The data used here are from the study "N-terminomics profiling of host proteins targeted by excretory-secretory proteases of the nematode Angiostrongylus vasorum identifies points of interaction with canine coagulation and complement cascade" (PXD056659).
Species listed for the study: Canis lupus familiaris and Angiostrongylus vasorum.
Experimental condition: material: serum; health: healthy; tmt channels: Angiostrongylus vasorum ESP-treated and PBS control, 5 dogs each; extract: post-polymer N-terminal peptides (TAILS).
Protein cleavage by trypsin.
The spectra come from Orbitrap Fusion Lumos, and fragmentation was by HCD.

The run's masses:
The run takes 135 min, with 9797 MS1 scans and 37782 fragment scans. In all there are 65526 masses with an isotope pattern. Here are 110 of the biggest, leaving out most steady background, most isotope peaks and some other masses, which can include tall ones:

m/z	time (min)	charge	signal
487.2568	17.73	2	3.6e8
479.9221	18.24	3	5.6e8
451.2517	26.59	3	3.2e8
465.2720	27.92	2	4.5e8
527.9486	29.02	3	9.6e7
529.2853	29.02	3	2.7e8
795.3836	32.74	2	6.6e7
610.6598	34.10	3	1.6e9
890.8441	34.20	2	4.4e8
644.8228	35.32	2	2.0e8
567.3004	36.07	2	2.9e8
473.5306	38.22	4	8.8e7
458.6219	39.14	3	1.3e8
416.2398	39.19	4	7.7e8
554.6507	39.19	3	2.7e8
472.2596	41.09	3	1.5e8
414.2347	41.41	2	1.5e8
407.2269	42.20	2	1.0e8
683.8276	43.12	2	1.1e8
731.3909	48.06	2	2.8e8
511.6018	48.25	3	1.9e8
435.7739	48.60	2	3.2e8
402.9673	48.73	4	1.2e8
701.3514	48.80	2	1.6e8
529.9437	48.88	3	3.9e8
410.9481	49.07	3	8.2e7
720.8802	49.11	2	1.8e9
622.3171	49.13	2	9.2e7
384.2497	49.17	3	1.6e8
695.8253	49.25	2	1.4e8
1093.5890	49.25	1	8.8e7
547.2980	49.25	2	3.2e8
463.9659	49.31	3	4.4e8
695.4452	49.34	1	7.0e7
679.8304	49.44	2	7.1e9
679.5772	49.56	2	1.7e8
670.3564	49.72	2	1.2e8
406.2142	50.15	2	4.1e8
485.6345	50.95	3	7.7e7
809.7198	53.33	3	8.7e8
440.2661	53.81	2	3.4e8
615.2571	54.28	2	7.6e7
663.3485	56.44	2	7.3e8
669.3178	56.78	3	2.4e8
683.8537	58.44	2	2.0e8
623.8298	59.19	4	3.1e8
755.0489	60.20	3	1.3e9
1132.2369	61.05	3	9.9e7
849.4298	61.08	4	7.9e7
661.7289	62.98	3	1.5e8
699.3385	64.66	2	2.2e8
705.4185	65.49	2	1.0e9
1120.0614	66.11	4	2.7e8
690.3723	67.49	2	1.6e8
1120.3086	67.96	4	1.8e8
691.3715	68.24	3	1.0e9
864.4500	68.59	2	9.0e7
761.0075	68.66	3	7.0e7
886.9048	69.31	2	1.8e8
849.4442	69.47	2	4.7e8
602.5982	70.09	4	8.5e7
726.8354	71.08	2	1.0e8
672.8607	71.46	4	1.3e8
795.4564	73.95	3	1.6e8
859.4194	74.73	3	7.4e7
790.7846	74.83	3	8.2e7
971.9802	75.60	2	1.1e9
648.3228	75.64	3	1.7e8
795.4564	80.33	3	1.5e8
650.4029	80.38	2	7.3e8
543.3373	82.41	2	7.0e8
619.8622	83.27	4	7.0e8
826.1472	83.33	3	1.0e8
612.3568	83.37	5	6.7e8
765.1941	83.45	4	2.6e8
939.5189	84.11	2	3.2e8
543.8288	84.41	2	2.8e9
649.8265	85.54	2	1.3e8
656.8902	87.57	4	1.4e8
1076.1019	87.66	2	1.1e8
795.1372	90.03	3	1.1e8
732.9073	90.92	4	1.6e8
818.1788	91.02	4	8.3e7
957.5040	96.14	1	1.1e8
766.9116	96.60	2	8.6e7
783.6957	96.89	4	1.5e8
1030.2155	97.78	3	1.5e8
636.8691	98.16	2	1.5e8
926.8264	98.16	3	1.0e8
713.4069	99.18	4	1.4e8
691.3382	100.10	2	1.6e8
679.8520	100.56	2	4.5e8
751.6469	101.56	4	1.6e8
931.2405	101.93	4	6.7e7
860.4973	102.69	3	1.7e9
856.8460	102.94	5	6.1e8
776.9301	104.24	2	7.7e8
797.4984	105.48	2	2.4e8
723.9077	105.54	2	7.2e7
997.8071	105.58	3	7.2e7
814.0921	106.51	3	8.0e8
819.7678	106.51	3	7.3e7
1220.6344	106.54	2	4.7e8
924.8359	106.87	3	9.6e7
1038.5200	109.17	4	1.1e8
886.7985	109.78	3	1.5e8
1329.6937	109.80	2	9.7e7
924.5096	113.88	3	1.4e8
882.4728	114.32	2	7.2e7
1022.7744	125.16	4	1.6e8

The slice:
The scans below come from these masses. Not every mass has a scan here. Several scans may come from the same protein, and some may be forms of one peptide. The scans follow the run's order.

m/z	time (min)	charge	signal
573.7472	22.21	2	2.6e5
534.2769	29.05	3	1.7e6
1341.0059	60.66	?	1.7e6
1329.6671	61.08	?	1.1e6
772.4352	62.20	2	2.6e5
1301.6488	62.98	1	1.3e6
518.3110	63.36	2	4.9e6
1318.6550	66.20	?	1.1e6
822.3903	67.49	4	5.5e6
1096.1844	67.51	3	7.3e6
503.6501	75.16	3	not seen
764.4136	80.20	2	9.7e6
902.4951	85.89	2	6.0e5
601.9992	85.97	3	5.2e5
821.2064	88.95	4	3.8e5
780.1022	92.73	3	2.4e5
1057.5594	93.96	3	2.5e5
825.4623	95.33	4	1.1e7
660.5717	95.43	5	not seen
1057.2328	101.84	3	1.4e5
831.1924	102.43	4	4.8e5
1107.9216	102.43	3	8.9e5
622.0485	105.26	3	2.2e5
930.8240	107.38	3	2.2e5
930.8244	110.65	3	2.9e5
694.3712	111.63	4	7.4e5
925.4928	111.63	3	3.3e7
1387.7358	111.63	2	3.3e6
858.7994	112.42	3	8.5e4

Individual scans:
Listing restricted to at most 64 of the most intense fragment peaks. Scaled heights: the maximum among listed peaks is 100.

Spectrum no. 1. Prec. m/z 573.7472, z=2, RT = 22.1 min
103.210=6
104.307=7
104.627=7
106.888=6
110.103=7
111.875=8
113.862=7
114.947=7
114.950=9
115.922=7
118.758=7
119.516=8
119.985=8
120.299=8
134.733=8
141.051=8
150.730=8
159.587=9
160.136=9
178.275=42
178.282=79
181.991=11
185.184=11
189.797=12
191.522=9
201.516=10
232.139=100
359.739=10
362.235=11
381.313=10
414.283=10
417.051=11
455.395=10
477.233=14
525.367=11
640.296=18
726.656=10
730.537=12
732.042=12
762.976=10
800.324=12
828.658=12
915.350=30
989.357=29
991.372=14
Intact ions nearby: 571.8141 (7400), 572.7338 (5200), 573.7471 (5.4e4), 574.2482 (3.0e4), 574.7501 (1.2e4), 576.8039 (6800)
Peak identities:
  232.139 y2 +GR
  477.233 b2 +[+229.1629]-SC[+57.0215]
  640.296 b3 +Y
  800.324 b4 +C[+57.0215]
  915.350 b5 +D
Match: [+229.1629]-SC[+57.0215]YC[+57.0215]DGR (confidence 0.85) / another sequence or form (confidence 0.15)
From: Vitamin K-dependent protein S (PROS1, A0A8C0NRH8, Canis lupus)

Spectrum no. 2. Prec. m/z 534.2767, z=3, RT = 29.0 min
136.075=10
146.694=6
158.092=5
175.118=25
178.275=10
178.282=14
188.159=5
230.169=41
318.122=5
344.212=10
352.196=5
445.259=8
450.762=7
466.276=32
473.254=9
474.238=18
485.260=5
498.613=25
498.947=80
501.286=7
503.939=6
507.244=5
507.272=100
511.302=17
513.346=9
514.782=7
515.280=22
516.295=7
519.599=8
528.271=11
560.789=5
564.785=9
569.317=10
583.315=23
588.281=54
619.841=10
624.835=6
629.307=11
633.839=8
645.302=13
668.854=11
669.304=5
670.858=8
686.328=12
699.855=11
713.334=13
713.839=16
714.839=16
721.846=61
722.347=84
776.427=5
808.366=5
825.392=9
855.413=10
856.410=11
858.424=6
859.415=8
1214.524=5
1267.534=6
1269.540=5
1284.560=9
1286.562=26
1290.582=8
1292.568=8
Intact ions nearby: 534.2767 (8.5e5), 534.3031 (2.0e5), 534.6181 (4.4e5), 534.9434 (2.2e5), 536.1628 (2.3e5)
Peak identities:
  175.118 y1 +R
  507.272 y6²⁺
  564.785 y7²⁺ +D
  629.307 y8²⁺ +E
  344.212 b1 +[+229.1629]-N
  473.254 b2 +E
  588.281 b3 +D
  645.302 b4 +G
  808.366 b5 +Y
  583.315 b6²⁺ +K[+229.1629]
  633.839 b7²⁺ +T
  158.092 y1-NH3
  318.122 y2-NH3
  776.427 y4-NH3
  624.835 b7-H2O²⁺
  445.259 a2
  528.271 prec-H2O³⁺
  136.075 imm. Y
  230.169 whole tag
Match: [+229.1629]-NEDGYK[+229.1629]TC[+57.0215]R (confidence 0.99)
From: Vitamin K-dependent protein S (PROS1, A0A8C0NRH8, Canis lupus)

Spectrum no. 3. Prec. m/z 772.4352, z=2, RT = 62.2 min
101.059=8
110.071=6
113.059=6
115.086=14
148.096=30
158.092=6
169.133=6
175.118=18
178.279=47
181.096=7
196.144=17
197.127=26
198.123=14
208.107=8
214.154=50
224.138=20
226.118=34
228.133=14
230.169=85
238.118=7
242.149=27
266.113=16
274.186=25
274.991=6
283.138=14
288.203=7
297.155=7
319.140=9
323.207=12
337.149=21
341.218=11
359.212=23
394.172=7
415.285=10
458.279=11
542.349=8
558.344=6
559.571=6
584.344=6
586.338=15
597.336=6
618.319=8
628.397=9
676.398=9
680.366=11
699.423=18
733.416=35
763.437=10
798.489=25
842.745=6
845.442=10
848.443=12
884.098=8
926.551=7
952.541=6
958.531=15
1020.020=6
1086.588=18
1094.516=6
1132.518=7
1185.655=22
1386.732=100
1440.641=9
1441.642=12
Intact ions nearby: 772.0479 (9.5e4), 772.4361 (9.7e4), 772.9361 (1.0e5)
Peak identities:
  845.442 y7
  958.531 y8 +I
  1086.588 y9 +Q
  1185.655 y10 +V
  359.212 b1 +[+229.1629]-E
  458.279 b2 +V
  586.338 b3 +Q
  699.423 b4 +I
  228.133 y2-H2O
  558.344 a3
  230.169 whole tag
Match: [+229.1629]-EVQIEVSRQQV (confidence 0.65) / another sequence or form (confidence 0.35)
From: Netrin receptor UNC5 (UNC5B, A0A8C0N8J2, Canis lupus), if the peptide is right

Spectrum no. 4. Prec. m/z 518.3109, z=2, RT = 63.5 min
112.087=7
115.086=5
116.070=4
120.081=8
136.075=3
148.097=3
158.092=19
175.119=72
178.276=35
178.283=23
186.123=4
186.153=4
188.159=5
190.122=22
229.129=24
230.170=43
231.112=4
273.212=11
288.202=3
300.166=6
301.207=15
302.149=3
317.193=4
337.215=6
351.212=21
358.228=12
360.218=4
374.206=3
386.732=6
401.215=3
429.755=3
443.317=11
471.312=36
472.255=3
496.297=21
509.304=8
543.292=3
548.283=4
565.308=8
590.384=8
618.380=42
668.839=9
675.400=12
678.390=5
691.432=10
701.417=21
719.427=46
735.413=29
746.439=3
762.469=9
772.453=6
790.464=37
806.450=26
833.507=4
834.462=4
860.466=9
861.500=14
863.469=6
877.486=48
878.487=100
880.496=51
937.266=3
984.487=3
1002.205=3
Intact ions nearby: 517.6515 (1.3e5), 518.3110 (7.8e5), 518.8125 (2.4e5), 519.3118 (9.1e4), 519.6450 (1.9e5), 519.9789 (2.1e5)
Peak identities:
  175.119 y1 +R
  317.193 y3 +AA
  565.308 y5 +FT
  678.390 y6 +L
  735.413 y7 +G
  301.207 b1 +[+229.1629]-A
  358.228 b2 +G
  471.312 b3 +L
  618.380 b4 +F
  719.427 b5 +T
  790.464 b6 +A
  861.500 b7 +A
  158.092 y1-NH3
  229.129 y2-NH3
  300.166 y3-NH3
  401.215 y4-NH3
  548.283 y5-NH3
  701.417 b5-H2O
  772.453 b6-H2O
  273.212 a1
  443.317 a3
  590.384 a4
  691.432 a5
  762.469 a6
  833.507 a7
  509.304 prec-H2O²⁺
  112.087 imm. R-NH3
  120.081 imm. F
  230.170 whole tag
Match: [+229.1629]-AGLFTAAR (confidence 0.99)
From: Vitamin K-dependent protein S (PROS1, A0A8C0NRH8, Canis lupus)

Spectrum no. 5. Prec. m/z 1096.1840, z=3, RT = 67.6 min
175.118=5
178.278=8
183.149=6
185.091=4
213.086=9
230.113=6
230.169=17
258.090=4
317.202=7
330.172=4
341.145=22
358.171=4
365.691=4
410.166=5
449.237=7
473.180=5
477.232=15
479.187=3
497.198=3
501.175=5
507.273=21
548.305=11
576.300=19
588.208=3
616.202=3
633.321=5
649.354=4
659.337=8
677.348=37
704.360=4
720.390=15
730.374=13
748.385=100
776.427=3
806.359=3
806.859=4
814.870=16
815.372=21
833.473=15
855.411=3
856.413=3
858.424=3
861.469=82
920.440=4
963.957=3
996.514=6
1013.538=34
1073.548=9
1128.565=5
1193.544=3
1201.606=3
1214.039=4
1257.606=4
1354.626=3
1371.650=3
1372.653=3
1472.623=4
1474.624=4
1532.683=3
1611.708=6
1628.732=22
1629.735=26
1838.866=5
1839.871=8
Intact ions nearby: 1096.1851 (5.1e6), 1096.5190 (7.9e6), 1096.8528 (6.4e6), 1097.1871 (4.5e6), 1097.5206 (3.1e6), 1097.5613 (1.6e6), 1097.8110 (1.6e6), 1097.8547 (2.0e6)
Peak identities:
  175.118 y1 +R
  1013.538 y6
  507.273 y6²⁺
  1128.565 y7 +D
  1257.606 y8 +E
  1371.650 y9 +N
  1628.732 y11 +PC[+57.0215]
  814.870 y11²⁺
  1838.866 y13 +PL
  317.202 b1 +[+229.1629]-S
  477.232 b2 +C[+57.0215]
  576.300 b3 +V
  677.348 b4 +T
  748.385 b5 +A
  861.469 b6 +I
  1073.548 b8 +PD
  1201.606 b9 +Q
  776.427 y4-NH3
  996.514 y6-NH3
  1354.626 y9-NH3
  1611.708 y11-NH3
  806.359 y11-NH3²⁺
  659.337 b4-H2O
  730.374 b5-H2O
  449.237 a2
  548.305 a3
  649.354 a4
  720.390 a5
  833.473 a6
  185.091 int. SP
  213.086 int. PD
  258.090 int. PC[+57.0215]
  341.145 int. PDQ
  473.180 int. QC[+57.0215]SP
  501.175 int. PDQC[+57.0215]
  588.208 int. PDQC[+57.0215]S
  616.202 int. PC[+57.0215]NED
  230.169 whole tag
  806.859 y11-NH3²⁺ M+1
  815.372 y11²⁺ M+1
  1372.653 y9 M+1
  1629.735 y11 M+1
  1839.871 y13 M+1
Match: [+229.1629]-SC[+57.0215]VTAIPDQC[+57.0215]SPLPC[+57.0215]NEDGYK[+229.1629]TC[+57.0215]R (confidence 0.99)
From: Vitamin K-dependent protein S (PROS1, A0A8C0NRH8, Canis lupus)

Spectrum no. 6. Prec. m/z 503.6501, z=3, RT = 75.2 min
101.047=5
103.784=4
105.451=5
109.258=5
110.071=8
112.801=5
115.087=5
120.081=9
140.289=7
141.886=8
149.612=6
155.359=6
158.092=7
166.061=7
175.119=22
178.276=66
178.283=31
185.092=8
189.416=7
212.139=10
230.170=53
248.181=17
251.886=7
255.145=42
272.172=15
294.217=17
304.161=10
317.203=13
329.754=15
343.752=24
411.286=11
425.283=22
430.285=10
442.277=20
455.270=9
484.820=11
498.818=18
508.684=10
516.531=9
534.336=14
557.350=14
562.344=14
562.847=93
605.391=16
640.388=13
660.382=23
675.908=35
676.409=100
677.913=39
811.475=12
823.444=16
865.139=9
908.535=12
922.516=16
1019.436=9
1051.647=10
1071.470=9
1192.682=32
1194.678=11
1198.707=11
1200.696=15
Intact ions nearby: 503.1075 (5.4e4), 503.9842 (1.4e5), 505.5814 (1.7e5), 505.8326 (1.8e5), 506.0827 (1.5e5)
Peak identities:
  175.119 y1 +R
  272.172 y2 +P
  442.277 y4 +GL
  660.382 y6 +FA
  823.444 y7 +Y
  922.516 y8 +V
  294.217 b1²⁺ +[+229.1629]-K[+229.1629]
  343.752 b2²⁺ +V
  425.283 b3²⁺ +Y
  498.818 b4²⁺ +F
  534.336 b5²⁺ +A
  562.847 b6²⁺ +G
  158.092 y1-NH3
  255.145 y2-NH3
  120.081 imm. F
  230.170 whole tag
Match: [+229.1629]-K[+229.1629]VYFAGLPR (confidence 0.99)
From: Vitamin K-dependent protein S (PROS1, A0A8C0NRH8, Canis lupus)

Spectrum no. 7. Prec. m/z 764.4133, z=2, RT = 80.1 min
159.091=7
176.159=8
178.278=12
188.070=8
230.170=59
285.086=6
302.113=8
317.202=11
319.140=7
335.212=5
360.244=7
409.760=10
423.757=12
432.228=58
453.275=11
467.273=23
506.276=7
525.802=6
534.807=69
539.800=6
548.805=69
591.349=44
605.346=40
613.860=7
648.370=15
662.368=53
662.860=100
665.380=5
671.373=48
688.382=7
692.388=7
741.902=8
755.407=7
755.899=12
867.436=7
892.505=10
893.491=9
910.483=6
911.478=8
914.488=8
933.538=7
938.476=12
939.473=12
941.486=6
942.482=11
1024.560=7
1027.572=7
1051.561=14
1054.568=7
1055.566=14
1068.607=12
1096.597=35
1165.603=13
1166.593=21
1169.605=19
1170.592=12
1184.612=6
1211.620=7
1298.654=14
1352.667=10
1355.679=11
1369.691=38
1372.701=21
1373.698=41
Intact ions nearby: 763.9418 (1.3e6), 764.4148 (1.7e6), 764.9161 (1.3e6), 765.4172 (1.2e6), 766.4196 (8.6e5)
Peak identities:
  319.140 y2 +NW
  1211.620 y8
  317.202 b1 +[+229.1629]-S
  432.228 b2 +D
  423.757 b4²⁺ +GK[+229.1629]
  933.538 b5 +S
  467.273 b5²⁺
  1096.597 b6 +Y
  548.805 b6²⁺
  605.346 b7²⁺ +L
  662.368 b8²⁺ +N
  302.113 y2-NH3
  539.800 b6-H2O²⁺
  1068.607 a6
  755.407 prec-H2O²⁺
  755.899 prec-NH3²⁺
  665.380 int. GK[+229.1629]SY
  159.091 imm. W
  230.170 whole tag
Match: [+229.1629]-SDGK[+229.1629]SYLNW (confidence 0.98)
From: Ig-like domain-containing protein (A0A8C0SLK7, Canis lupus)

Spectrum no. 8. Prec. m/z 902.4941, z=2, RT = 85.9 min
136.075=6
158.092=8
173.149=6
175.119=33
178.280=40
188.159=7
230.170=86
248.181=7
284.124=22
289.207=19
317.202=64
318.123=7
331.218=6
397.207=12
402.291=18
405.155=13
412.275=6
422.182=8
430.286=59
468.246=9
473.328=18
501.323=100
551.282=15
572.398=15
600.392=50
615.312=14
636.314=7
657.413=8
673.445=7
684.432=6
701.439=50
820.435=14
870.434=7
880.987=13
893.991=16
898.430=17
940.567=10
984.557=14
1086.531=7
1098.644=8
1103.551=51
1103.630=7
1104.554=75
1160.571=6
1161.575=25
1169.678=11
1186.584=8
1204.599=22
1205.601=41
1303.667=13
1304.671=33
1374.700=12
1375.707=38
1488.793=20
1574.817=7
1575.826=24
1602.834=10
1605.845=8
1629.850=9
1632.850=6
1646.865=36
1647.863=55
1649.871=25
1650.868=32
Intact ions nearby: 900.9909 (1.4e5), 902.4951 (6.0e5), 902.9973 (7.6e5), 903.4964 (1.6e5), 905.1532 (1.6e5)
Peak identities:
  175.119 y1 +R
  422.182 y3 +SC[+57.0215]
  636.314 y5 +TI
  820.435 y7 +LA
  1103.551 y10 +PGE
  1204.599 y11 +T
  1303.667 y12 +V
  1374.700 y13 +A
  317.202 b1 +[+229.1629]-S
  430.286 b2 +L
  501.323 b3 +A
  600.392 b4 +V
  701.439 b5 +T
  984.557 b8 +PGE
  158.092 y1-NH3
  318.123 y2-NH3
  405.155 y3-NH3
  1086.531 y10-NH3
  1186.584 y11-H2O
  412.275 b2-H2O
  289.207 a1
  402.291 a2
  473.328 a3
  572.398 a4
  673.445 a5
  284.124 int. PGE
  397.207 int. PGEL
  468.246 int. PGELA
  230.170 whole tag
Match: [+229.1629]-SLAVTPGELATISC[+57.0215]R (confidence 0.99)
From: Ig-like domain-containing protein (A0A8C0SLK7, Canis lupus)

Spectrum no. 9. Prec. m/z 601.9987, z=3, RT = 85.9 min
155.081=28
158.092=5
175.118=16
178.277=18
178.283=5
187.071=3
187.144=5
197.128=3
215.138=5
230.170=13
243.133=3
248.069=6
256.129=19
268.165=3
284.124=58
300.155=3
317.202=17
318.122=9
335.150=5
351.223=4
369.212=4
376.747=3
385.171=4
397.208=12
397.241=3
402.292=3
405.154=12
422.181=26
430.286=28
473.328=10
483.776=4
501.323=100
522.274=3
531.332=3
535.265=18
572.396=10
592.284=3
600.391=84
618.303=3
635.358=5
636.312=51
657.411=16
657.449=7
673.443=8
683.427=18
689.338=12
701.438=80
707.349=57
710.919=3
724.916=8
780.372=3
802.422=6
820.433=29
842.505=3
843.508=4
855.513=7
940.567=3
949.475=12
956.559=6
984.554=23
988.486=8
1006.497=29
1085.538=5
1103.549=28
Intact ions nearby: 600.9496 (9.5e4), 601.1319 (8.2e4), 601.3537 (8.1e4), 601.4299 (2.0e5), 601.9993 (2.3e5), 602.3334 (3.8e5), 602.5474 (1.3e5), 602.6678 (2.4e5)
The same neutral mass as scan 8, in a different charge state and at about the same time. Shared peaks include that scan's b4, b5, b8, y1, y3, y5, y7 and y10.
Peak identities:
  175.118 y1 +R
  335.150 y2 +C[+57.0215]
  422.181 y3 +S
  535.265 y4 +I
  636.312 y5 +T
  707.349 y6 +A
  820.433 y7 +L
  949.475 y8 +E
  1006.497 y9 +G
  1103.549 y10 +P
  317.202 b1 +[+229.1629]-S
  430.286 b2 +L
  501.323 b3 +A
  600.391 b4 +V
  701.438 b5 +T
  855.513 b7 +PG
  984.554 b8 +E
  158.092 y1-NH3
  318.122 y2-NH3
  405.154 y3-NH3
  618.303 y5-H2O
  689.338 y6-H2O
  802.422 y7-H2O
  988.486 y9-H2O
  1085.538 y10-H2O
  683.427 b5-H2O
  402.292 a2
  473.328 a3
  572.396 a4
  673.443 a5
  956.559 a8
  155.081 int. PG
  187.071 int. GE
  187.144 int. TI-CO
  197.128 int. TI-H2O
  215.138 int. TI
  243.133 int. EL
  248.069 int. SC[+57.0215]
  256.129 int. TPG
  284.124 int. PGE
  300.155 int. GEL
  369.212 int. AVTP
  385.171 int. TPGE
  397.208 int. PGEL
  230.170 whole tag
Match: [+229.1629]-SLAVTPGELATISC[+57.0215]R (confidence 0.99)
From: Ig-like domain-containing protein (A0A8C0SLK7, Canis lupus)

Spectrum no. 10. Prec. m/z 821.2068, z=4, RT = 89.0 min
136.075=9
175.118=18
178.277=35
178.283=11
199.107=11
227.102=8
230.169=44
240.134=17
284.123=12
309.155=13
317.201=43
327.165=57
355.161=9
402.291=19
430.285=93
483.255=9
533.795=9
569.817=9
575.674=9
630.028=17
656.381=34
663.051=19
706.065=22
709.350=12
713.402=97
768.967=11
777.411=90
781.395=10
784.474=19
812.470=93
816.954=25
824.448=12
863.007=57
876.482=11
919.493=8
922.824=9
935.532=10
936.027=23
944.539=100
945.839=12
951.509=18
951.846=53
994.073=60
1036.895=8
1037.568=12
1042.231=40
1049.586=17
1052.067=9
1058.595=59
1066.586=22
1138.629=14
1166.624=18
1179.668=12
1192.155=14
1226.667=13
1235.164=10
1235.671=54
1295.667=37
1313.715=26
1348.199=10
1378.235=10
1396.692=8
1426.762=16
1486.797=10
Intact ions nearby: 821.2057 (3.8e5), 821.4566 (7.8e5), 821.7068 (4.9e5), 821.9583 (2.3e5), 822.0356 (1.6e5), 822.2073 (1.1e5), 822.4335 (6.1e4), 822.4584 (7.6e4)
Peak identities:
  175.118 y1 +R
  1066.586 y7
  533.795 y7²⁺
  1179.668 y8 +I
  768.967 y9²⁺ +K[+229.1629]
  863.007 y11²⁺ +ST
  575.674 y11³⁺
  944.539 y12²⁺ +Y
  630.028 y12³⁺
  994.073 y13²⁺ +V
  663.051 y13³⁺
  1058.595 y14²⁺ +E
  706.065 y14³⁺
  1192.155 y17²⁺ +N[-17.0265]GI
  1235.671 y18²⁺ +S
  1313.715 y20²⁺ +GV
  1378.235 y21²⁺ +E
  1426.762 y22²⁺ +P
  951.509 y22³⁺
  317.201 b1 +[+229.1629]-S
  430.285 b2 +L
  656.381 b4 +PE
  713.402 b5 +G
  812.470 b6 +V
  1166.624 b10
  1295.667 b11 +E
  1052.067 b16²⁺
  935.532 y12-H2O²⁺
  936.027 y12-NH3²⁺
  1049.586 y14-H2O²⁺
  1226.667 y18-H2O²⁺
  402.291 a2
  784.474 a6
  1138.629 a10
  816.954 prec-NH3⁴⁺
  199.107 int. PE-CO
  227.102 int. PE
  284.123 int. PEG
  355.161 int. SN[-17.0265]GI
  136.075 imm. Y
  230.169 whole tag
  951.846 y22³⁺ M+1
Match: [+229.1629]-SLPEGVSN[-17.0265]GIEVYSTK[+229.1629]ISC[+57.0215]K[+229.1629]VTSR (confidence 0.70) / another sequence or form (confidence 0.30)
From: Inter-alpha-trypsin inhibitor heavy chain H3 (ITIH3, A0A8P0SJ97, Canis lupus), if the peptide is right

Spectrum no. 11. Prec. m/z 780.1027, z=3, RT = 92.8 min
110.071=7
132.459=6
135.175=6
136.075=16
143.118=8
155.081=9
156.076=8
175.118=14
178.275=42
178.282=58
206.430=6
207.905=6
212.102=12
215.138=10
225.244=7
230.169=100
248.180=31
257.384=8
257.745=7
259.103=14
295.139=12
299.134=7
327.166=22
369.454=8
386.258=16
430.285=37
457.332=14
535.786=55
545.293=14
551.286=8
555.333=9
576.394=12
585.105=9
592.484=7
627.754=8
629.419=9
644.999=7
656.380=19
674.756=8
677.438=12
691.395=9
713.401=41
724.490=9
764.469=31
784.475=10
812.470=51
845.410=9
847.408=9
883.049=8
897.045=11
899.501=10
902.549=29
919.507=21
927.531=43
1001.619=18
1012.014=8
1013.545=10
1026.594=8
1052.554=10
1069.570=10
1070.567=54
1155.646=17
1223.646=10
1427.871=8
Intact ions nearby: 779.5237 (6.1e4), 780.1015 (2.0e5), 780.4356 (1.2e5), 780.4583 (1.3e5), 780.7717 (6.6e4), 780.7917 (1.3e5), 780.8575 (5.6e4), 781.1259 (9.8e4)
Peak identities:
  576.394 y3 +K[+229.1629]IS
  677.438 y4 +T
  764.469 y5 +S
  927.531 y6 +Y
  1026.594 y7 +V
  1155.646 y8 +E
  430.285 b2 +[+229.1629]-SL
  656.380 b4 +PE
  713.401 b5 +G
  812.470 b6 +V
  899.501 b7 +S
  1013.545 b8 +N
  1070.567 b9 +G
  1052.554 b9-H2O
  784.475 a6
  259.103 int. SNG
  136.075 imm. Y
  230.169 whole tag
Match: [+229.1629]-SLPEGVSNGIEVYSTK[+229.1629]IS (confidence 0.99)
From: Inter-alpha-trypsin inhibitor heavy chain H3 (ITIH3, A0A8P0SJ97, Canis lupus)

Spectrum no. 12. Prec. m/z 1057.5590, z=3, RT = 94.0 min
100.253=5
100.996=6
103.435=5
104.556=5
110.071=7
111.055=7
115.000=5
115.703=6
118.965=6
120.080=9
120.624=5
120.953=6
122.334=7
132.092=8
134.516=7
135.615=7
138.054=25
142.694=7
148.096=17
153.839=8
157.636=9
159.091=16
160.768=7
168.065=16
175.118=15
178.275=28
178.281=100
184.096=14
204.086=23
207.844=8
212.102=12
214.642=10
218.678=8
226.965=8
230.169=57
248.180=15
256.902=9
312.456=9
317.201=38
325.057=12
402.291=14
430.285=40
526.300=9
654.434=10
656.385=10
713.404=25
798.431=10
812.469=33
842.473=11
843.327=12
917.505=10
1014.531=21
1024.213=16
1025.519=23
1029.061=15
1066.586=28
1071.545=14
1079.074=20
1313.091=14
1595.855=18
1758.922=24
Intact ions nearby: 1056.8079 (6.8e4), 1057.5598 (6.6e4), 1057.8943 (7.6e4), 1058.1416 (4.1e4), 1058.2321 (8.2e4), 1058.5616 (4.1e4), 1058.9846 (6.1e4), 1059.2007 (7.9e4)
Peak identities:
  175.118 y1 +R
  1066.586 y7
  1595.855 y11
  798.431 y11²⁺
  1758.922 y12 +Y
  1079.074 y16²⁺
  317.201 b1 +[+229.1629]-S
  430.285 b2 +L
  656.385 b4 +PE
  713.404 b5 +G
  812.469 b6 +V
  1014.531 b8 +SN[+0.9840]
  1071.545 b9 +G
  402.291 a2
  230.169 whole tag
Match: [+229.1629]-SLPEGVSN[+0.9840]GIEVYSTK[+100.0160]ISC[+57.0215]K[+229.1629]VTSR (confidence 0.40) / another sequence or form (confidence 0.60)
From: Inter-alpha-trypsin inhibitor heavy chain H3 (ITIH3, A0A8P0SJ97, Canis lupus), if the peptide is right

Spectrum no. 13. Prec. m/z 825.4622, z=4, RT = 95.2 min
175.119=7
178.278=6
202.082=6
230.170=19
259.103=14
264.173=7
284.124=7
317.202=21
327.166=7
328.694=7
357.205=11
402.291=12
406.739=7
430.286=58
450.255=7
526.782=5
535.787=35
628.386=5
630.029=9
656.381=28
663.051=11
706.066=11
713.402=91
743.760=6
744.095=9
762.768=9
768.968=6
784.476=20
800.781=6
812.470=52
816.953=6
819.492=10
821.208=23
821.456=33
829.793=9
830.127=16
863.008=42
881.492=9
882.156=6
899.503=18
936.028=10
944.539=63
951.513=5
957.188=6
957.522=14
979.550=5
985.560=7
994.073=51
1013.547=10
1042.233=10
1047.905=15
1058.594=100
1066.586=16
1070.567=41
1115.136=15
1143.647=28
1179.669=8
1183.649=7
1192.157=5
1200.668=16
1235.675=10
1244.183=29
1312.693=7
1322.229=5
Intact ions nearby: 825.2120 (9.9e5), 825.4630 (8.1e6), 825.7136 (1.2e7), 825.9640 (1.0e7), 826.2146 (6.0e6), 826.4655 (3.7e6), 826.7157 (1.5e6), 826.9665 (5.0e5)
Compared with scan 11, this peptide measures about 960.53 Da heavier. Recurring here: that scan's b2, b4, b5, b6, b7, b8 and b9.
Peak identities:
  175.119 y1 +R
  979.550 y6
  1066.586 y7 +S
  1179.669 y8 +I
  768.968 y9²⁺ +K[+229.1629]
  819.492 y10²⁺ +T
  863.008 y11²⁺ +S
  944.539 y12²⁺ +Y
  630.029 y12³⁺
  994.073 y13²⁺ +V
  663.051 y13³⁺
  1058.594 y14²⁺ +E
  706.066 y14³⁺
  1115.136 y15²⁺ +I
  743.760 y15³⁺
  1143.647 y16²⁺ +G
  762.768 y16³⁺
  1200.668 y17²⁺ +N
  800.781 y17³⁺
  1244.183 y18²⁺ +S
  829.793 y18³⁺
  1322.229 y20²⁺ +GV
  957.188 y22³⁺ +PE
  317.202 b1 +[+229.1629]-S
  430.286 b2 +L
  656.381 b4 +PE
  713.402 b5 +G
  812.470 b6 +V
  899.503 b7 +S
  1013.547 b8 +N
  1070.567 b9 +G
  1183.649 b10 +I
  1312.693 b11 +E
  936.028 y12-NH3²⁺
  985.560 y13-NH3²⁺
  1192.157 y17-NH3²⁺
  1235.675 y18-NH3²⁺
  881.492 b7-H2O
  402.291 a2
  628.386 a4
  784.476 a6
  821.208 prec-NH3⁴⁺
  202.082 int. SN
  259.103 int. SNG
  284.124 int. PEG
  230.170 whole tag
  744.095 y15³⁺ M+1
  821.456 prec-NH3⁴⁺ M+1
  830.127 y18³⁺ M+1
  957.522 y22³⁺ M+1
Match: [+229.1629]-SLPEGVSNGIEVYSTK[+229.1629]ISC[+57.0215]K[+229.1629]VTSR (confidence 0.99)
From: Inter-alpha-trypsin inhibitor heavy chain H3 (ITIH3, A0A8P0SJ97, Canis lupus)

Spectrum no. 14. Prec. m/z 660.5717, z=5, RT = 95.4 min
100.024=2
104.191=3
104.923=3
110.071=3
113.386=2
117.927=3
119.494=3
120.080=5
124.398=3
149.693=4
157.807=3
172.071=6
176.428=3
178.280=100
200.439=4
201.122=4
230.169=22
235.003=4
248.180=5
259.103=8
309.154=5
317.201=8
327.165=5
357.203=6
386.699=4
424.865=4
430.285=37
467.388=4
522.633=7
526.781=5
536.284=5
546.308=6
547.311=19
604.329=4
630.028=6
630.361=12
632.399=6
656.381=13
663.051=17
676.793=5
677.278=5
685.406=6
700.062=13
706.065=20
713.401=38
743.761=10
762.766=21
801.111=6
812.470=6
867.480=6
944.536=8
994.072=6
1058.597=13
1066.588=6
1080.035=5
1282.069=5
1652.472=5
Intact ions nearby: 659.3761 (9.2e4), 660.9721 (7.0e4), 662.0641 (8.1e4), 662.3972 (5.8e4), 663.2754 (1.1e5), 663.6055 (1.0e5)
The same neutral mass as scan 13, at another charge and at about the same time. The peaks in common include that scan's y12²⁺, y12³⁺, y13²⁺, y13³⁺, y14²⁺, y14³⁺, y15³⁺ and y16³⁺.
Peak identities:
  1066.588 y7
  944.536 y12²⁺
  630.028 y12³⁺
  994.072 y13²⁺ +V
  663.051 y13³⁺
  1058.597 y14²⁺ +E
  706.065 y14³⁺
  743.761 y15³⁺ +I
  762.766 y16³⁺ +G
  317.201 b1 +[+229.1629]-S
  430.285 b2 +L
  656.381 b4 +PE
  713.401 b5 +G
  812.470 b6 +V
  685.406 a5
  259.103 int. SNG
  230.169 whole tag
  630.361 y12³⁺ M+1
Match: [+229.1629]-SLPEGVSNGIEVYSTK[+229.1629]ISC[+57.0215]K[+229.1629]VTSR (confidence 0.90)
From: Inter-alpha-trypsin inhibitor heavy chain H3 (ITIH3, A0A8P0SJ97, Canis lupus)

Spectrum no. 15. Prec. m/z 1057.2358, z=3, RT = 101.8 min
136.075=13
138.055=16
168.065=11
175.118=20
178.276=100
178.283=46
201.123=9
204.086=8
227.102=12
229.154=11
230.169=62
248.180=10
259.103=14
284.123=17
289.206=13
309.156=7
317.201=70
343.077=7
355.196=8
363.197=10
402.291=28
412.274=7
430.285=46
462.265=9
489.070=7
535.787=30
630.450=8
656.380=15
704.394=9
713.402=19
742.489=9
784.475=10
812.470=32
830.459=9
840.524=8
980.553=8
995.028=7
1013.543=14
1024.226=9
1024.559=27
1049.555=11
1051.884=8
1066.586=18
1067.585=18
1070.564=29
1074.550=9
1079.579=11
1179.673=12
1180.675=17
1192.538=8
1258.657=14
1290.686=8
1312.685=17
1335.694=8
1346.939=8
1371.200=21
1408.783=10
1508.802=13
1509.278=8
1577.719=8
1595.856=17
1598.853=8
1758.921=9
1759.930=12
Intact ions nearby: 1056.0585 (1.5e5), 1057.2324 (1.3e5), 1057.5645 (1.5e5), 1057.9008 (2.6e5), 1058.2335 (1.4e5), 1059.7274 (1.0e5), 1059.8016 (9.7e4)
Against scan 13, this peptide measures about 129.13 Da lighter. Shared peaks include that scan's b5, b6, b8, b9, b11, y1, y7 and y8. Shifted by that mass, divided by the ion's charge: that scan's y9²⁺ to 704.394.
Peak identities:
  175.118 y1 +R
  363.197 y3 +TS
  462.265 y4 +V
  1066.586 y7 +SC[+57.0215]K[+229.1629]
  1179.673 y8 +I
  704.394 y9²⁺ +K[+100.0160]
  1595.856 y11 +ST
  1758.921 y12 +Y
  317.201 b1 +[+229.1629]-S
  430.285 b2 +L
  656.380 b4 +PE
  713.402 b5 +G
  812.470 b6 +V
  1013.543 b8 +SN
  1070.564 b9 +G
  1312.685 b11 +IE
  1049.555 y7-NH3
  412.274 b2-H2O
  289.206 a1
  402.291 a2
  784.475 a6
  201.123 int. IS
  227.102 int. PE
  259.103 int. SNG
  284.123 int. PEG
  136.075 imm. Y
  230.169 whole tag
  1067.585 y7 M+1
  1180.675 y8 M+1
  1759.930 y12 M+1
Match: [+229.1629]-SLPEGVSNGIEVYSTK[+100.0160]ISC[+57.0215]K[+229.1629]VTSR (confidence 0.90)
From: Inter-alpha-trypsin inhibitor heavy chain H3 (ITIH3, A0A8P0SJ97, Canis lupus)

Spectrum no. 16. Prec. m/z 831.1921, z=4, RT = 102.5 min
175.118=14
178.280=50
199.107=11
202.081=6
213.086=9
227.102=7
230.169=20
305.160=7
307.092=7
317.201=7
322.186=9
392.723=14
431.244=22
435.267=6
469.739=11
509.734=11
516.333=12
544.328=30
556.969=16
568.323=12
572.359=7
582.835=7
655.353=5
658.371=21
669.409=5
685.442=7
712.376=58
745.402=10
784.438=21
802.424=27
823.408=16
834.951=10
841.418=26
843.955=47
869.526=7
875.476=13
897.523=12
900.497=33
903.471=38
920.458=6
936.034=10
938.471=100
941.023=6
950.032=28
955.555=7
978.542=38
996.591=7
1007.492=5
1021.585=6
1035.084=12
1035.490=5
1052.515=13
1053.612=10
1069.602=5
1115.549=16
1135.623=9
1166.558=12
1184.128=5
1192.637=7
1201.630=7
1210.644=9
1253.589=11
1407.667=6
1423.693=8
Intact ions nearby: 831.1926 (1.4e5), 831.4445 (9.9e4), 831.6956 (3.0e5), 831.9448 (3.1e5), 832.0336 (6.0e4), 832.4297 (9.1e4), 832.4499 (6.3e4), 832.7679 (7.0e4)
Peak identities:
  175.118 y1 +R
  322.186 y2 +F
  568.323 y4 +FV
  655.353 y5 +S
  712.376 y6 +G
  841.418 y7 +E
  938.471 y8 +P
  469.739 y8²⁺
  1052.515 y9 +N
  1166.558 y10 +N
  1253.589 y11 +S
  1423.693 y13 +GL
  317.201 b1 +[+229.1629]-S
  431.244 b2 +N
  544.328 b3 +I
  658.371 b4 +N
  745.402 b5 +S
  802.424 b6 +G
  903.471 b7 +T
  1115.549 b9 +PD
  843.955 b12²⁺ +VK[+229.1629]D
  900.497 b13²⁺ +L
  950.032 b14²⁺ +V
  978.542 b15²⁺ +G
  1035.084 b16²⁺ +L
  1135.623 b18²⁺ +SN
  1192.637 b19²⁺ +N
  305.160 y2-NH3
  823.408 y7-H2O
  920.458 y8-H2O
  1035.490 y9-NH3
  1201.630 y20-NH3²⁺
  834.951 b12-H2O²⁺
  941.023 b14-H2O²⁺
  1069.602 b17-H2O²⁺
  1184.128 b19-NH3²⁺
  516.333 a3
  875.476 a7
  199.107 int. TP
  202.081 int. NS
  213.086 int. PD
  227.102 int. PE
  572.359 int. DVK[+229.1629]
  669.409 int. PDVK[+229.1629]
  685.442 int. VK[+229.1629]DL
  784.438 int. PDVK[+229.1629]D
  897.523 int. PDVK[+229.1629]DL
  230.169 whole tag
Match: [+229.1629]-SNINSGTPDVK[+229.1629]DLVGLSNNPEGSFVFR (confidence 0.99)
From: Nidogen-1 (A0A158P9V5, Angiostrongylus cantonensis)

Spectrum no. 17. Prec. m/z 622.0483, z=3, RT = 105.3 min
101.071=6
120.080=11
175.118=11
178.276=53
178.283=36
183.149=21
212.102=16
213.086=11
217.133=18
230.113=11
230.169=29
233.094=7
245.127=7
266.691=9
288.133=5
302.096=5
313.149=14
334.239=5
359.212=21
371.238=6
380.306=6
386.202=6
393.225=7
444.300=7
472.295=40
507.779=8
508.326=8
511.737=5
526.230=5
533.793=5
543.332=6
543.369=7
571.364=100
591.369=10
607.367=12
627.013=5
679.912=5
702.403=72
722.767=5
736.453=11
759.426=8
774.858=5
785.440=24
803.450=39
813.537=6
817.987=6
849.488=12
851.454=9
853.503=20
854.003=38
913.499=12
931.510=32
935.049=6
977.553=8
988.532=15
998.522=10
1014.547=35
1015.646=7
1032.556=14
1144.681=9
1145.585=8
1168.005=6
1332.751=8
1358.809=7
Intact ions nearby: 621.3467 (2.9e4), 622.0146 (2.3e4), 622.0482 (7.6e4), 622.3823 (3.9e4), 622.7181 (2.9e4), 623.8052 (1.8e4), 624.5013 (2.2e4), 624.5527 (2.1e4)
Peak identities:
  175.118 y1 +R
  266.691 y2²⁺ +K[+229.1629]
  444.300 y5²⁺ +LLE
  1015.646 y6 +Q
  508.326 y6²⁺
  1144.681 y7 +E
  1358.809 y9 +TI
  679.912 y9²⁺
  736.453 y10²⁺ +L
  607.367 b3 +[+229.1629]-YLT
  849.488 b5 +IE
  977.553 b6 +Q
  1332.751 b9 +LLE
  101.071 imm. Q
  230.169 whole tag
Match: [+229.1629]-YLTIEQLLEK[+229.1629]R (confidence 0.85) / another sequence or form (confidence 0.15)
From: Inter-alpha-trypsin inhibitor heavy chain H3 (ITIH3, A0A8P0SJ97, Canis lupus)

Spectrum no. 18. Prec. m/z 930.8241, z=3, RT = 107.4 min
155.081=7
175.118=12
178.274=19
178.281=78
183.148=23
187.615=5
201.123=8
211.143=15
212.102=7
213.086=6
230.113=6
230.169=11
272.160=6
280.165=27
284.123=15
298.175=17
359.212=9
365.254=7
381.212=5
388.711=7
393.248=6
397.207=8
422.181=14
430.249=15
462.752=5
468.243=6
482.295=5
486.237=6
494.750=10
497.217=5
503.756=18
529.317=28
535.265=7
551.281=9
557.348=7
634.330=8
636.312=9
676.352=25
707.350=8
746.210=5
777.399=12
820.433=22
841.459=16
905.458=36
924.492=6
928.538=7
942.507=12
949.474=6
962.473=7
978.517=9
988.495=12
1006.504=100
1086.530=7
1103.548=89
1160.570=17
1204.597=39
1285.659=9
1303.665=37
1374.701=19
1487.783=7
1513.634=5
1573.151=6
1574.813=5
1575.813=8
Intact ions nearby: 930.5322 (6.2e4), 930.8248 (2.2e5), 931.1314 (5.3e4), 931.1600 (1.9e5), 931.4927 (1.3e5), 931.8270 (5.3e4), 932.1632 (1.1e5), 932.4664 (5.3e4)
Compared with scan 9, this peptide measures about 986.48 Da heavier. The peaks in common include that scan's y1, y3, y4, y5, y6, y7 and y8. Shifted by that mass: that scan's b1 to 1303.665 (b10 here), b3 to 1487.783 (b12 here).
Peak identities:
  175.118 y1 +R
  422.181 y3 +SC[+57.0215]
  535.265 y4 +I
  636.312 y5 +T
  707.350 y6 +A
  820.433 y7 +L
  949.474 y8 +E
  503.756 y9²⁺ +G
  1204.597 y11 +TP
  1374.701 y13 +AV
  1574.813 y15 +SL
  359.212 b1 +[+229.1629]-E
  430.249 b2 +A
  529.317 b3 +V
  676.352 b4 +M[+15.9949]
  777.399 b5 +T
  905.458 b6 +Q
  1006.504 b7 +T
  1103.548 b8 +P
  1303.665 b10 +LS
  1487.783 b12 +LA
  494.750 y9-H2O²⁺
  841.459 b6-CH4SO
  942.507 b7-CH4SO
  988.495 b7-H2O
  1086.530 b8-NH3
  1285.659 b10-H2O
  155.081 int. PG
  183.148 int. PL-CO
  201.123 int. LS
  211.143 int. PL
  212.102 int. TQ-H2O
  230.113 int. TQ
  272.160 int. SLA
  280.165 int. PLS-H2O
  284.123 int. PGE
  298.175 int. PLS
  397.207 int. PGEL
  468.243 int. PGELA
  482.295 int. PLSLA
  230.169 whole tag
  1575.813 y15 M+1
Match: [+229.1629]-EAVM[+15.9949]TQTPLSLAVTPGELATISC[+57.0215]R (confidence 0.99)
From: Ig-like domain-containing protein (A0A8C0SLK7, Canis lupus)

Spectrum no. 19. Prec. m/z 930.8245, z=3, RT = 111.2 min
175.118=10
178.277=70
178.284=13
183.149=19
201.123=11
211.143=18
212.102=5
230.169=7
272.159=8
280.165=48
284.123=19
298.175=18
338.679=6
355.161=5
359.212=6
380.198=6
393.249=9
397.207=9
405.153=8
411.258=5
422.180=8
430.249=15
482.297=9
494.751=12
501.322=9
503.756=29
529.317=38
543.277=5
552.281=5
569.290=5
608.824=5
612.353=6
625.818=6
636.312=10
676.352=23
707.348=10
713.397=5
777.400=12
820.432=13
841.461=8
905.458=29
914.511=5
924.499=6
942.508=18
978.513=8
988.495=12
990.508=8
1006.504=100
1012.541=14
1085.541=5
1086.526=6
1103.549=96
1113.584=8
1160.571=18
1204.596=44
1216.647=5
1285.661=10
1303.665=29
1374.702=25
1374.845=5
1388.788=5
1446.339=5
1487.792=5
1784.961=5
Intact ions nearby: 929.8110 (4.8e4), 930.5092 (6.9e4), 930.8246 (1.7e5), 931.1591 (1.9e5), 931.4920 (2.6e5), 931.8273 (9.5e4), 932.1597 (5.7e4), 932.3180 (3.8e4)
Same precursor as scan 18, but 4 min later. Recurring here: scan 18's y1, y3, y5, y6, y7, y9²⁺, y11 and y13.
Peak identities:
  175.118 y1 +R
  422.180 y3 +SC[+57.0215]
  636.312 y5 +TI
  707.348 y6 +A
  820.432 y7 +L
  503.756 y9²⁺ +GE
  552.281 y10²⁺ +P
  1204.596 y11 +T
  1374.702 y13 +AV
  359.212 b1 +[+229.1629]-E
  430.249 b2 +A
  529.317 b3 +V
  676.352 b4 +M[+15.9949]
  777.400 b5 +T
  905.458 b6 +Q
  1006.504 b7 +T
  1103.549 b8 +P
  1216.647 b9 +L
  1303.665 b10 +S
  1487.792 b12 +LA
  1784.961 b15 +VTP
  405.153 y3-NH3
  494.751 y9-H2O²⁺
  543.277 y10-H2O²⁺
  612.353 b4-CH4SO
  713.397 b5-CH4SO
  841.461 b6-CH4SO
  942.508 b7-CH4SO
  988.495 b7-H2O
  1085.541 b8-H2O
  1086.526 b8-NH3
  1285.661 b10-H2O
  501.322 a3
  978.513 a7
  183.149 int. PL-CO
  201.123 int. LS
  211.143 int. PL
  272.159 int. SLA
  280.165 int. PLS-H2O
  284.123 int. PGE
  298.175 int. PLS
  397.207 int. PGEL
  411.258 int. PLSL
  482.297 int. PLSLA
  569.290 int. PGELAT
  230.169 whole tag
Match: [+229.1629]-EAVM[+15.9949]TQTPLSLAVTPGELATISC[+57.0215]R (confidence 0.99)
From: Ig-like domain-containing protein (A0A8C0SLK7, Canis lupus)

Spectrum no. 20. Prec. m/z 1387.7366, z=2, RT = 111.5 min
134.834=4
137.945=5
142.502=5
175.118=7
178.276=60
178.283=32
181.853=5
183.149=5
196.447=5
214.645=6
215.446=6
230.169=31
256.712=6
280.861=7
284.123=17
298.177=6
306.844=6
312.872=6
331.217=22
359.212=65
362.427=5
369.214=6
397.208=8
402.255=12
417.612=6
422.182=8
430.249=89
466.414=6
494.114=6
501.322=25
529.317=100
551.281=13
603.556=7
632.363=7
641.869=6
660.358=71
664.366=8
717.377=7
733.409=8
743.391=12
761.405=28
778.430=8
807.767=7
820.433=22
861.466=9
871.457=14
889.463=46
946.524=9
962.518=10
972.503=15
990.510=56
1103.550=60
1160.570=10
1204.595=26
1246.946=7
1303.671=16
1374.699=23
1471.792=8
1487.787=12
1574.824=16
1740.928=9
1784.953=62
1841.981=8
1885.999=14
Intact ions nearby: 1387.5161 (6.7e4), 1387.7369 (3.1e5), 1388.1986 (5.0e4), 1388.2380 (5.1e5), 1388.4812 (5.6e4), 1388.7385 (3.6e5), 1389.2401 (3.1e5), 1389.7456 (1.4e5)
Against scan 18, the neutral mass is about 15.99 Da lighter. The peaks in common include that scan's b2, b3, y1, y3, y7, y11, y13 and y15. Moved by the same mass: scan 18's b4 to 660.358, b5 to 761.405, b6 to 889.463, b7 to 990.510, b12 to 1471.792.
Peak identities:
  175.118 y1 +R
  422.182 y3 +SC[+57.0215]
  820.433 y7
  1103.550 y10 +PGE
  1204.595 y11 +T
  1303.671 y12 +V
  1374.699 y13 +A
  1487.787 y14 +L
  1574.824 y15 +S
  1784.953 y17 +PL
  1885.999 y18 +T
  359.212 b1 +[+229.1629]-E
  430.249 b2 +A
  529.317 b3 +V
  660.358 b4 +M
  761.405 b5 +T
  889.463 b6 +Q
  990.510 b7 +T
  1471.792 b12
  743.391 b5-H2O
  871.457 b6-H2O
  972.503 b7-H2O
  331.217 a1
  402.255 a2
  501.322 a3
  632.363 a4
  733.409 a5
  861.466 a6
  962.518 a7
  284.123 int. PGE
  298.177 int. PLS
  369.214 int. AVTP
  397.208 int. PGEL
  230.169 whole tag
Match: [+229.1629]-EAVMTQTPLSLAVTPGELATISC[+57.0215]R (confidence 0.99)
From: Ig-like domain-containing protein (A0A8C0SLK7, Canis lupus)

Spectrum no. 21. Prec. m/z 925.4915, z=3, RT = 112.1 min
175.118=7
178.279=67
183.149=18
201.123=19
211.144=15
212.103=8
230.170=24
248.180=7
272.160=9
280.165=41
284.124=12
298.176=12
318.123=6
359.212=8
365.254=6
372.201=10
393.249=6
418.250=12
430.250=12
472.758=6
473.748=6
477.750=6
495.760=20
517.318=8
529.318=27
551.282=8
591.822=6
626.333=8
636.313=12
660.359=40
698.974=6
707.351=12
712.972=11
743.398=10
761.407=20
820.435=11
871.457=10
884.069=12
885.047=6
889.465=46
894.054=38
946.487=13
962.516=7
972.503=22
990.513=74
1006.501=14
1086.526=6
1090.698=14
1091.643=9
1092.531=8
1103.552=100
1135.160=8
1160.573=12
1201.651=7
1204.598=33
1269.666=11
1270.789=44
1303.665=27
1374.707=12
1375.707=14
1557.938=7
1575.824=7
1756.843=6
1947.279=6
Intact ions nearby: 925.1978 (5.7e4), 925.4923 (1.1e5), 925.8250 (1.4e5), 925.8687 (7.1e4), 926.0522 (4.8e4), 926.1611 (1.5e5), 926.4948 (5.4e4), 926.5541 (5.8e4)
The same neutral mass as scan 20, at another charge. Recurring here: scan 20's b6, b7, y1, y7, y10, y11, y12 and y13.
Peak identities:
  175.118 y1 +R
  636.313 y5
  707.351 y6 +A
  820.435 y7 +L
  1006.501 y9 +GE
  1103.552 y10 +P
  1204.598 y11 +T
  1303.665 y12 +V
  1374.707 y13 +A
  359.212 b1 +[+229.1629]-E
  430.250 b2 +A
  529.318 b3 +V
  660.359 b4 +M
  761.407 b5 +T
  889.465 b6 +Q
  990.513 b7 +T
  318.123 y2-NH3
  1086.526 y10-NH3
  743.398 b5-H2O
  871.457 b6-H2O
  972.503 b7-H2O
  1269.666 b10-H2O
  962.516 a7
  183.149 int. PL-CO
  201.123 int. LS
  211.144 int. PL
  272.160 int. SLA
  280.165 int. PLS-H2O
  284.124 int. PGE
  298.176 int. PLS
  230.170 whole tag
  1375.707 y13 M+1
Match: [+229.1629]-EAVMTQTPLSLAVTPGELATISC[+57.0215]R (confidence 0.99)
From: Ig-like domain-containing protein (A0A8C0SLK7, Canis lupus)

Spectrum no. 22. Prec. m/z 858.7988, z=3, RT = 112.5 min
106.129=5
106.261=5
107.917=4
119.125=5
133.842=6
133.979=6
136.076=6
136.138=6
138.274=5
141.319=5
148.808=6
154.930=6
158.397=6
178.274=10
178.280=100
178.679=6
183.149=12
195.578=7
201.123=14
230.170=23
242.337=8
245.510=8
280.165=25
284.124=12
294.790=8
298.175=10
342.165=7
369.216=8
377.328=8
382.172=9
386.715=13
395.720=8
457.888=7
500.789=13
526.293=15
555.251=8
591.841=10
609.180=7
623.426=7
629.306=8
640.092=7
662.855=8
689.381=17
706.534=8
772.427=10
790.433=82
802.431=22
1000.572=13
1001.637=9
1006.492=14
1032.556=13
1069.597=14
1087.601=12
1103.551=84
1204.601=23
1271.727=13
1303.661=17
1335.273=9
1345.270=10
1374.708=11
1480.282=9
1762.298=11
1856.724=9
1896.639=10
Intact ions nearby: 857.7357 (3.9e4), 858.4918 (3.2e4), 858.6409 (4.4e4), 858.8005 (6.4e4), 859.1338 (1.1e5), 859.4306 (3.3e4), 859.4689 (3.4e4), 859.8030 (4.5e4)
Relative to scan 21, this peptide measures about 200.08 Da lighter. Shared peaks include that scan's y9, y10, y11, y12 and y13. Shifted by that mass: that scan's b6 to 689.381 (b4 here), b7 to 790.433 (b5 here).
Peak identities:
  1006.492 y9
  1103.551 y10 +P
  1204.601 y11 +T
  1303.661 y12 +V
  1374.708 y13 +A
  689.381 b4
  790.433 b5 +T
  1000.572 b7 +PL
  1087.601 b8 +S
  1271.727 b10 +LA
  802.431 y7-H2O
  772.427 b5-H2O
  1069.597 b8-H2O
  280.165 int. PLS-H2O
  284.124 int. PGE
  298.175 int. PLS
  369.216 int. AVTP
  230.170 whole tag
Match: [+229.1629]-VMTQTPLSLAVTPGELATISC[+57.0215]R (confidence 0.90)
From: Ig-like domain-containing protein (A0A8C0SLK7, Canis lupus)

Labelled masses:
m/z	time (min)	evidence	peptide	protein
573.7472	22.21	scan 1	[+229.1629]-SC[+57.0215]YC[+57.0215]DGR	PROS1
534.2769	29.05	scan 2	[+229.1629]-NEDGYK[+229.1629]TC[+57.0215]R	PROS1
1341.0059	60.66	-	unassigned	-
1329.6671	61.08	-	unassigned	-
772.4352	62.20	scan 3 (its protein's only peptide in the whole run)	[+229.1629]-EVQIEVSRQQV (uncertain)	UNC5B, if the peptide is right (rests on one peptide)
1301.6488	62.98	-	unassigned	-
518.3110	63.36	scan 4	[+229.1629]-AGLFTAAR	PROS1
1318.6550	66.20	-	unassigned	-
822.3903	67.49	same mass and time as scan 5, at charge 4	[+229.1629]-SC[+57.0215]VTAIPDQC[+57.0215]SPLPC[+57.0215]NEDGYK[+229.1629]TC[+57.0215]R	PROS1
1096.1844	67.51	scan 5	[+229.1629]-SC[+57.0215]VTAIPDQC[+57.0215]SPLPC[+57.0215]NEDGYK[+229.1629]TC[+57.0215]R	PROS1
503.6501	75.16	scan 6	[+229.1629]-K[+229.1629]VYFAGLPR	PROS1
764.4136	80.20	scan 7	[+229.1629]-SDGK[+229.1629]SYLNW	Ig-like domain-containing protein (A0A8C0SLK7)
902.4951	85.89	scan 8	[+229.1629]-SLAVTPGELATISC[+57.0215]R	Ig-like domain-containing protein (A0A8C0SLK7)
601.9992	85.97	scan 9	[+229.1629]-SLAVTPGELATISC[+57.0215]R	Ig-like domain-containing protein (A0A8C0SLK7)
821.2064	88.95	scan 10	[+229.1629]-SLPEGVSN[-17.0265]GIEVYSTK[+229.1629]ISC[+57.0215]K[+229.1629]VTSR (uncertain)	ITIH3, if the peptide is right
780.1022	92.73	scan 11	[+229.1629]-SLPEGVSNGIEVYSTK[+229.1629]IS	ITIH3
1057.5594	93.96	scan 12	[+229.1629]-SLPEGVSN[+0.9840]GIEVYSTK[+100.0160]ISC[+57.0215]K[+229.1629]VTSR (only a guess)	ITIH3, if the peptide is right
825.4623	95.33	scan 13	[+229.1629]-SLPEGVSNGIEVYSTK[+229.1629]ISC[+57.0215]K[+229.1629]VTSR	ITIH3
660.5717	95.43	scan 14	[+229.1629]-SLPEGVSNGIEVYSTK[+229.1629]ISC[+57.0215]K[+229.1629]VTSR	ITIH3
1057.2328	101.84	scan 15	[+229.1629]-SLPEGVSNGIEVYSTK[+100.0160]ISC[+57.0215]K[+229.1629]VTSR	ITIH3
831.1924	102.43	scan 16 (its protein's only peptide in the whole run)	[+229.1629]-SNINSGTPDVK[+229.1629]DLVGLSNNPEGSFVFR	Nidogen-1 (A0A158P9V5) (rests on one peptide)
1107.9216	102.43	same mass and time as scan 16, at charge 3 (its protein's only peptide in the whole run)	[+229.1629]-SNINSGTPDVK[+229.1629]DLVGLSNNPEGSFVFR	Nidogen-1 (A0A158P9V5) (rests on one peptide)
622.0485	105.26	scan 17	[+229.1629]-YLTIEQLLEK[+229.1629]R	ITIH3
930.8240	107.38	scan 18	[+229.1629]-EAVM[+15.9949]TQTPLSLAVTPGELATISC[+57.0215]R	Ig-like domain-containing protein (A0A8C0SLK7)
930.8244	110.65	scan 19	[+229.1629]-EAVM[+15.9949]TQTPLSLAVTPGELATISC[+57.0215]R	Ig-like domain-containing protein (A0A8C0SLK7)
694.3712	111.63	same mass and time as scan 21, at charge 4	[+229.1629]-EAVMTQTPLSLAVTPGELATISC[+57.0215]R	Ig-like domain-containing protein (A0A8C0SLK7)
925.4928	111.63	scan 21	[+229.1629]-EAVMTQTPLSLAVTPGELATISC[+57.0215]R	Ig-like domain-containing protein (A0A8C0SLK7)
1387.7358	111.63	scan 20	[+229.1629]-EAVMTQTPLSLAVTPGELATISC[+57.0215]R	Ig-like domain-containing protein (A0A8C0SLK7)
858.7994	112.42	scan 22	[+229.1629]-VMTQTPLSLAVTPGELATISC[+57.0215]R	Ig-like domain-containing protein (A0A8C0SLK7)

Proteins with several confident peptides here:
- Scans 1, 2, 4, 5 and 6: 5 peptides of Vitamin K-dependent protein S (PROS1, A0A8C0NRH8, Canis lupus). These scans cover residues 94-101, 112-135, 264-270 and 424-432 of its 788 residues.
- Scans 7, 8, 9, 18, 19, 20, 21 and 22: 4 peptides of Ig-like domain-containing protein (A0A8C0SLK7, Canis lupus). These scans cover residues 21-44 and 52-60 of its 162 residues.
- Scans 11, 13, 14, 15 and 17: 3 peptides of Inter-alpha-trypsin inhibitor heavy chain H3 (ITIH3, A0A8P0SJ97, Canis lupus). These scans cover residues 34-57 and 560-570 of its 891 residues. Scans 10 and 12 may belong here too.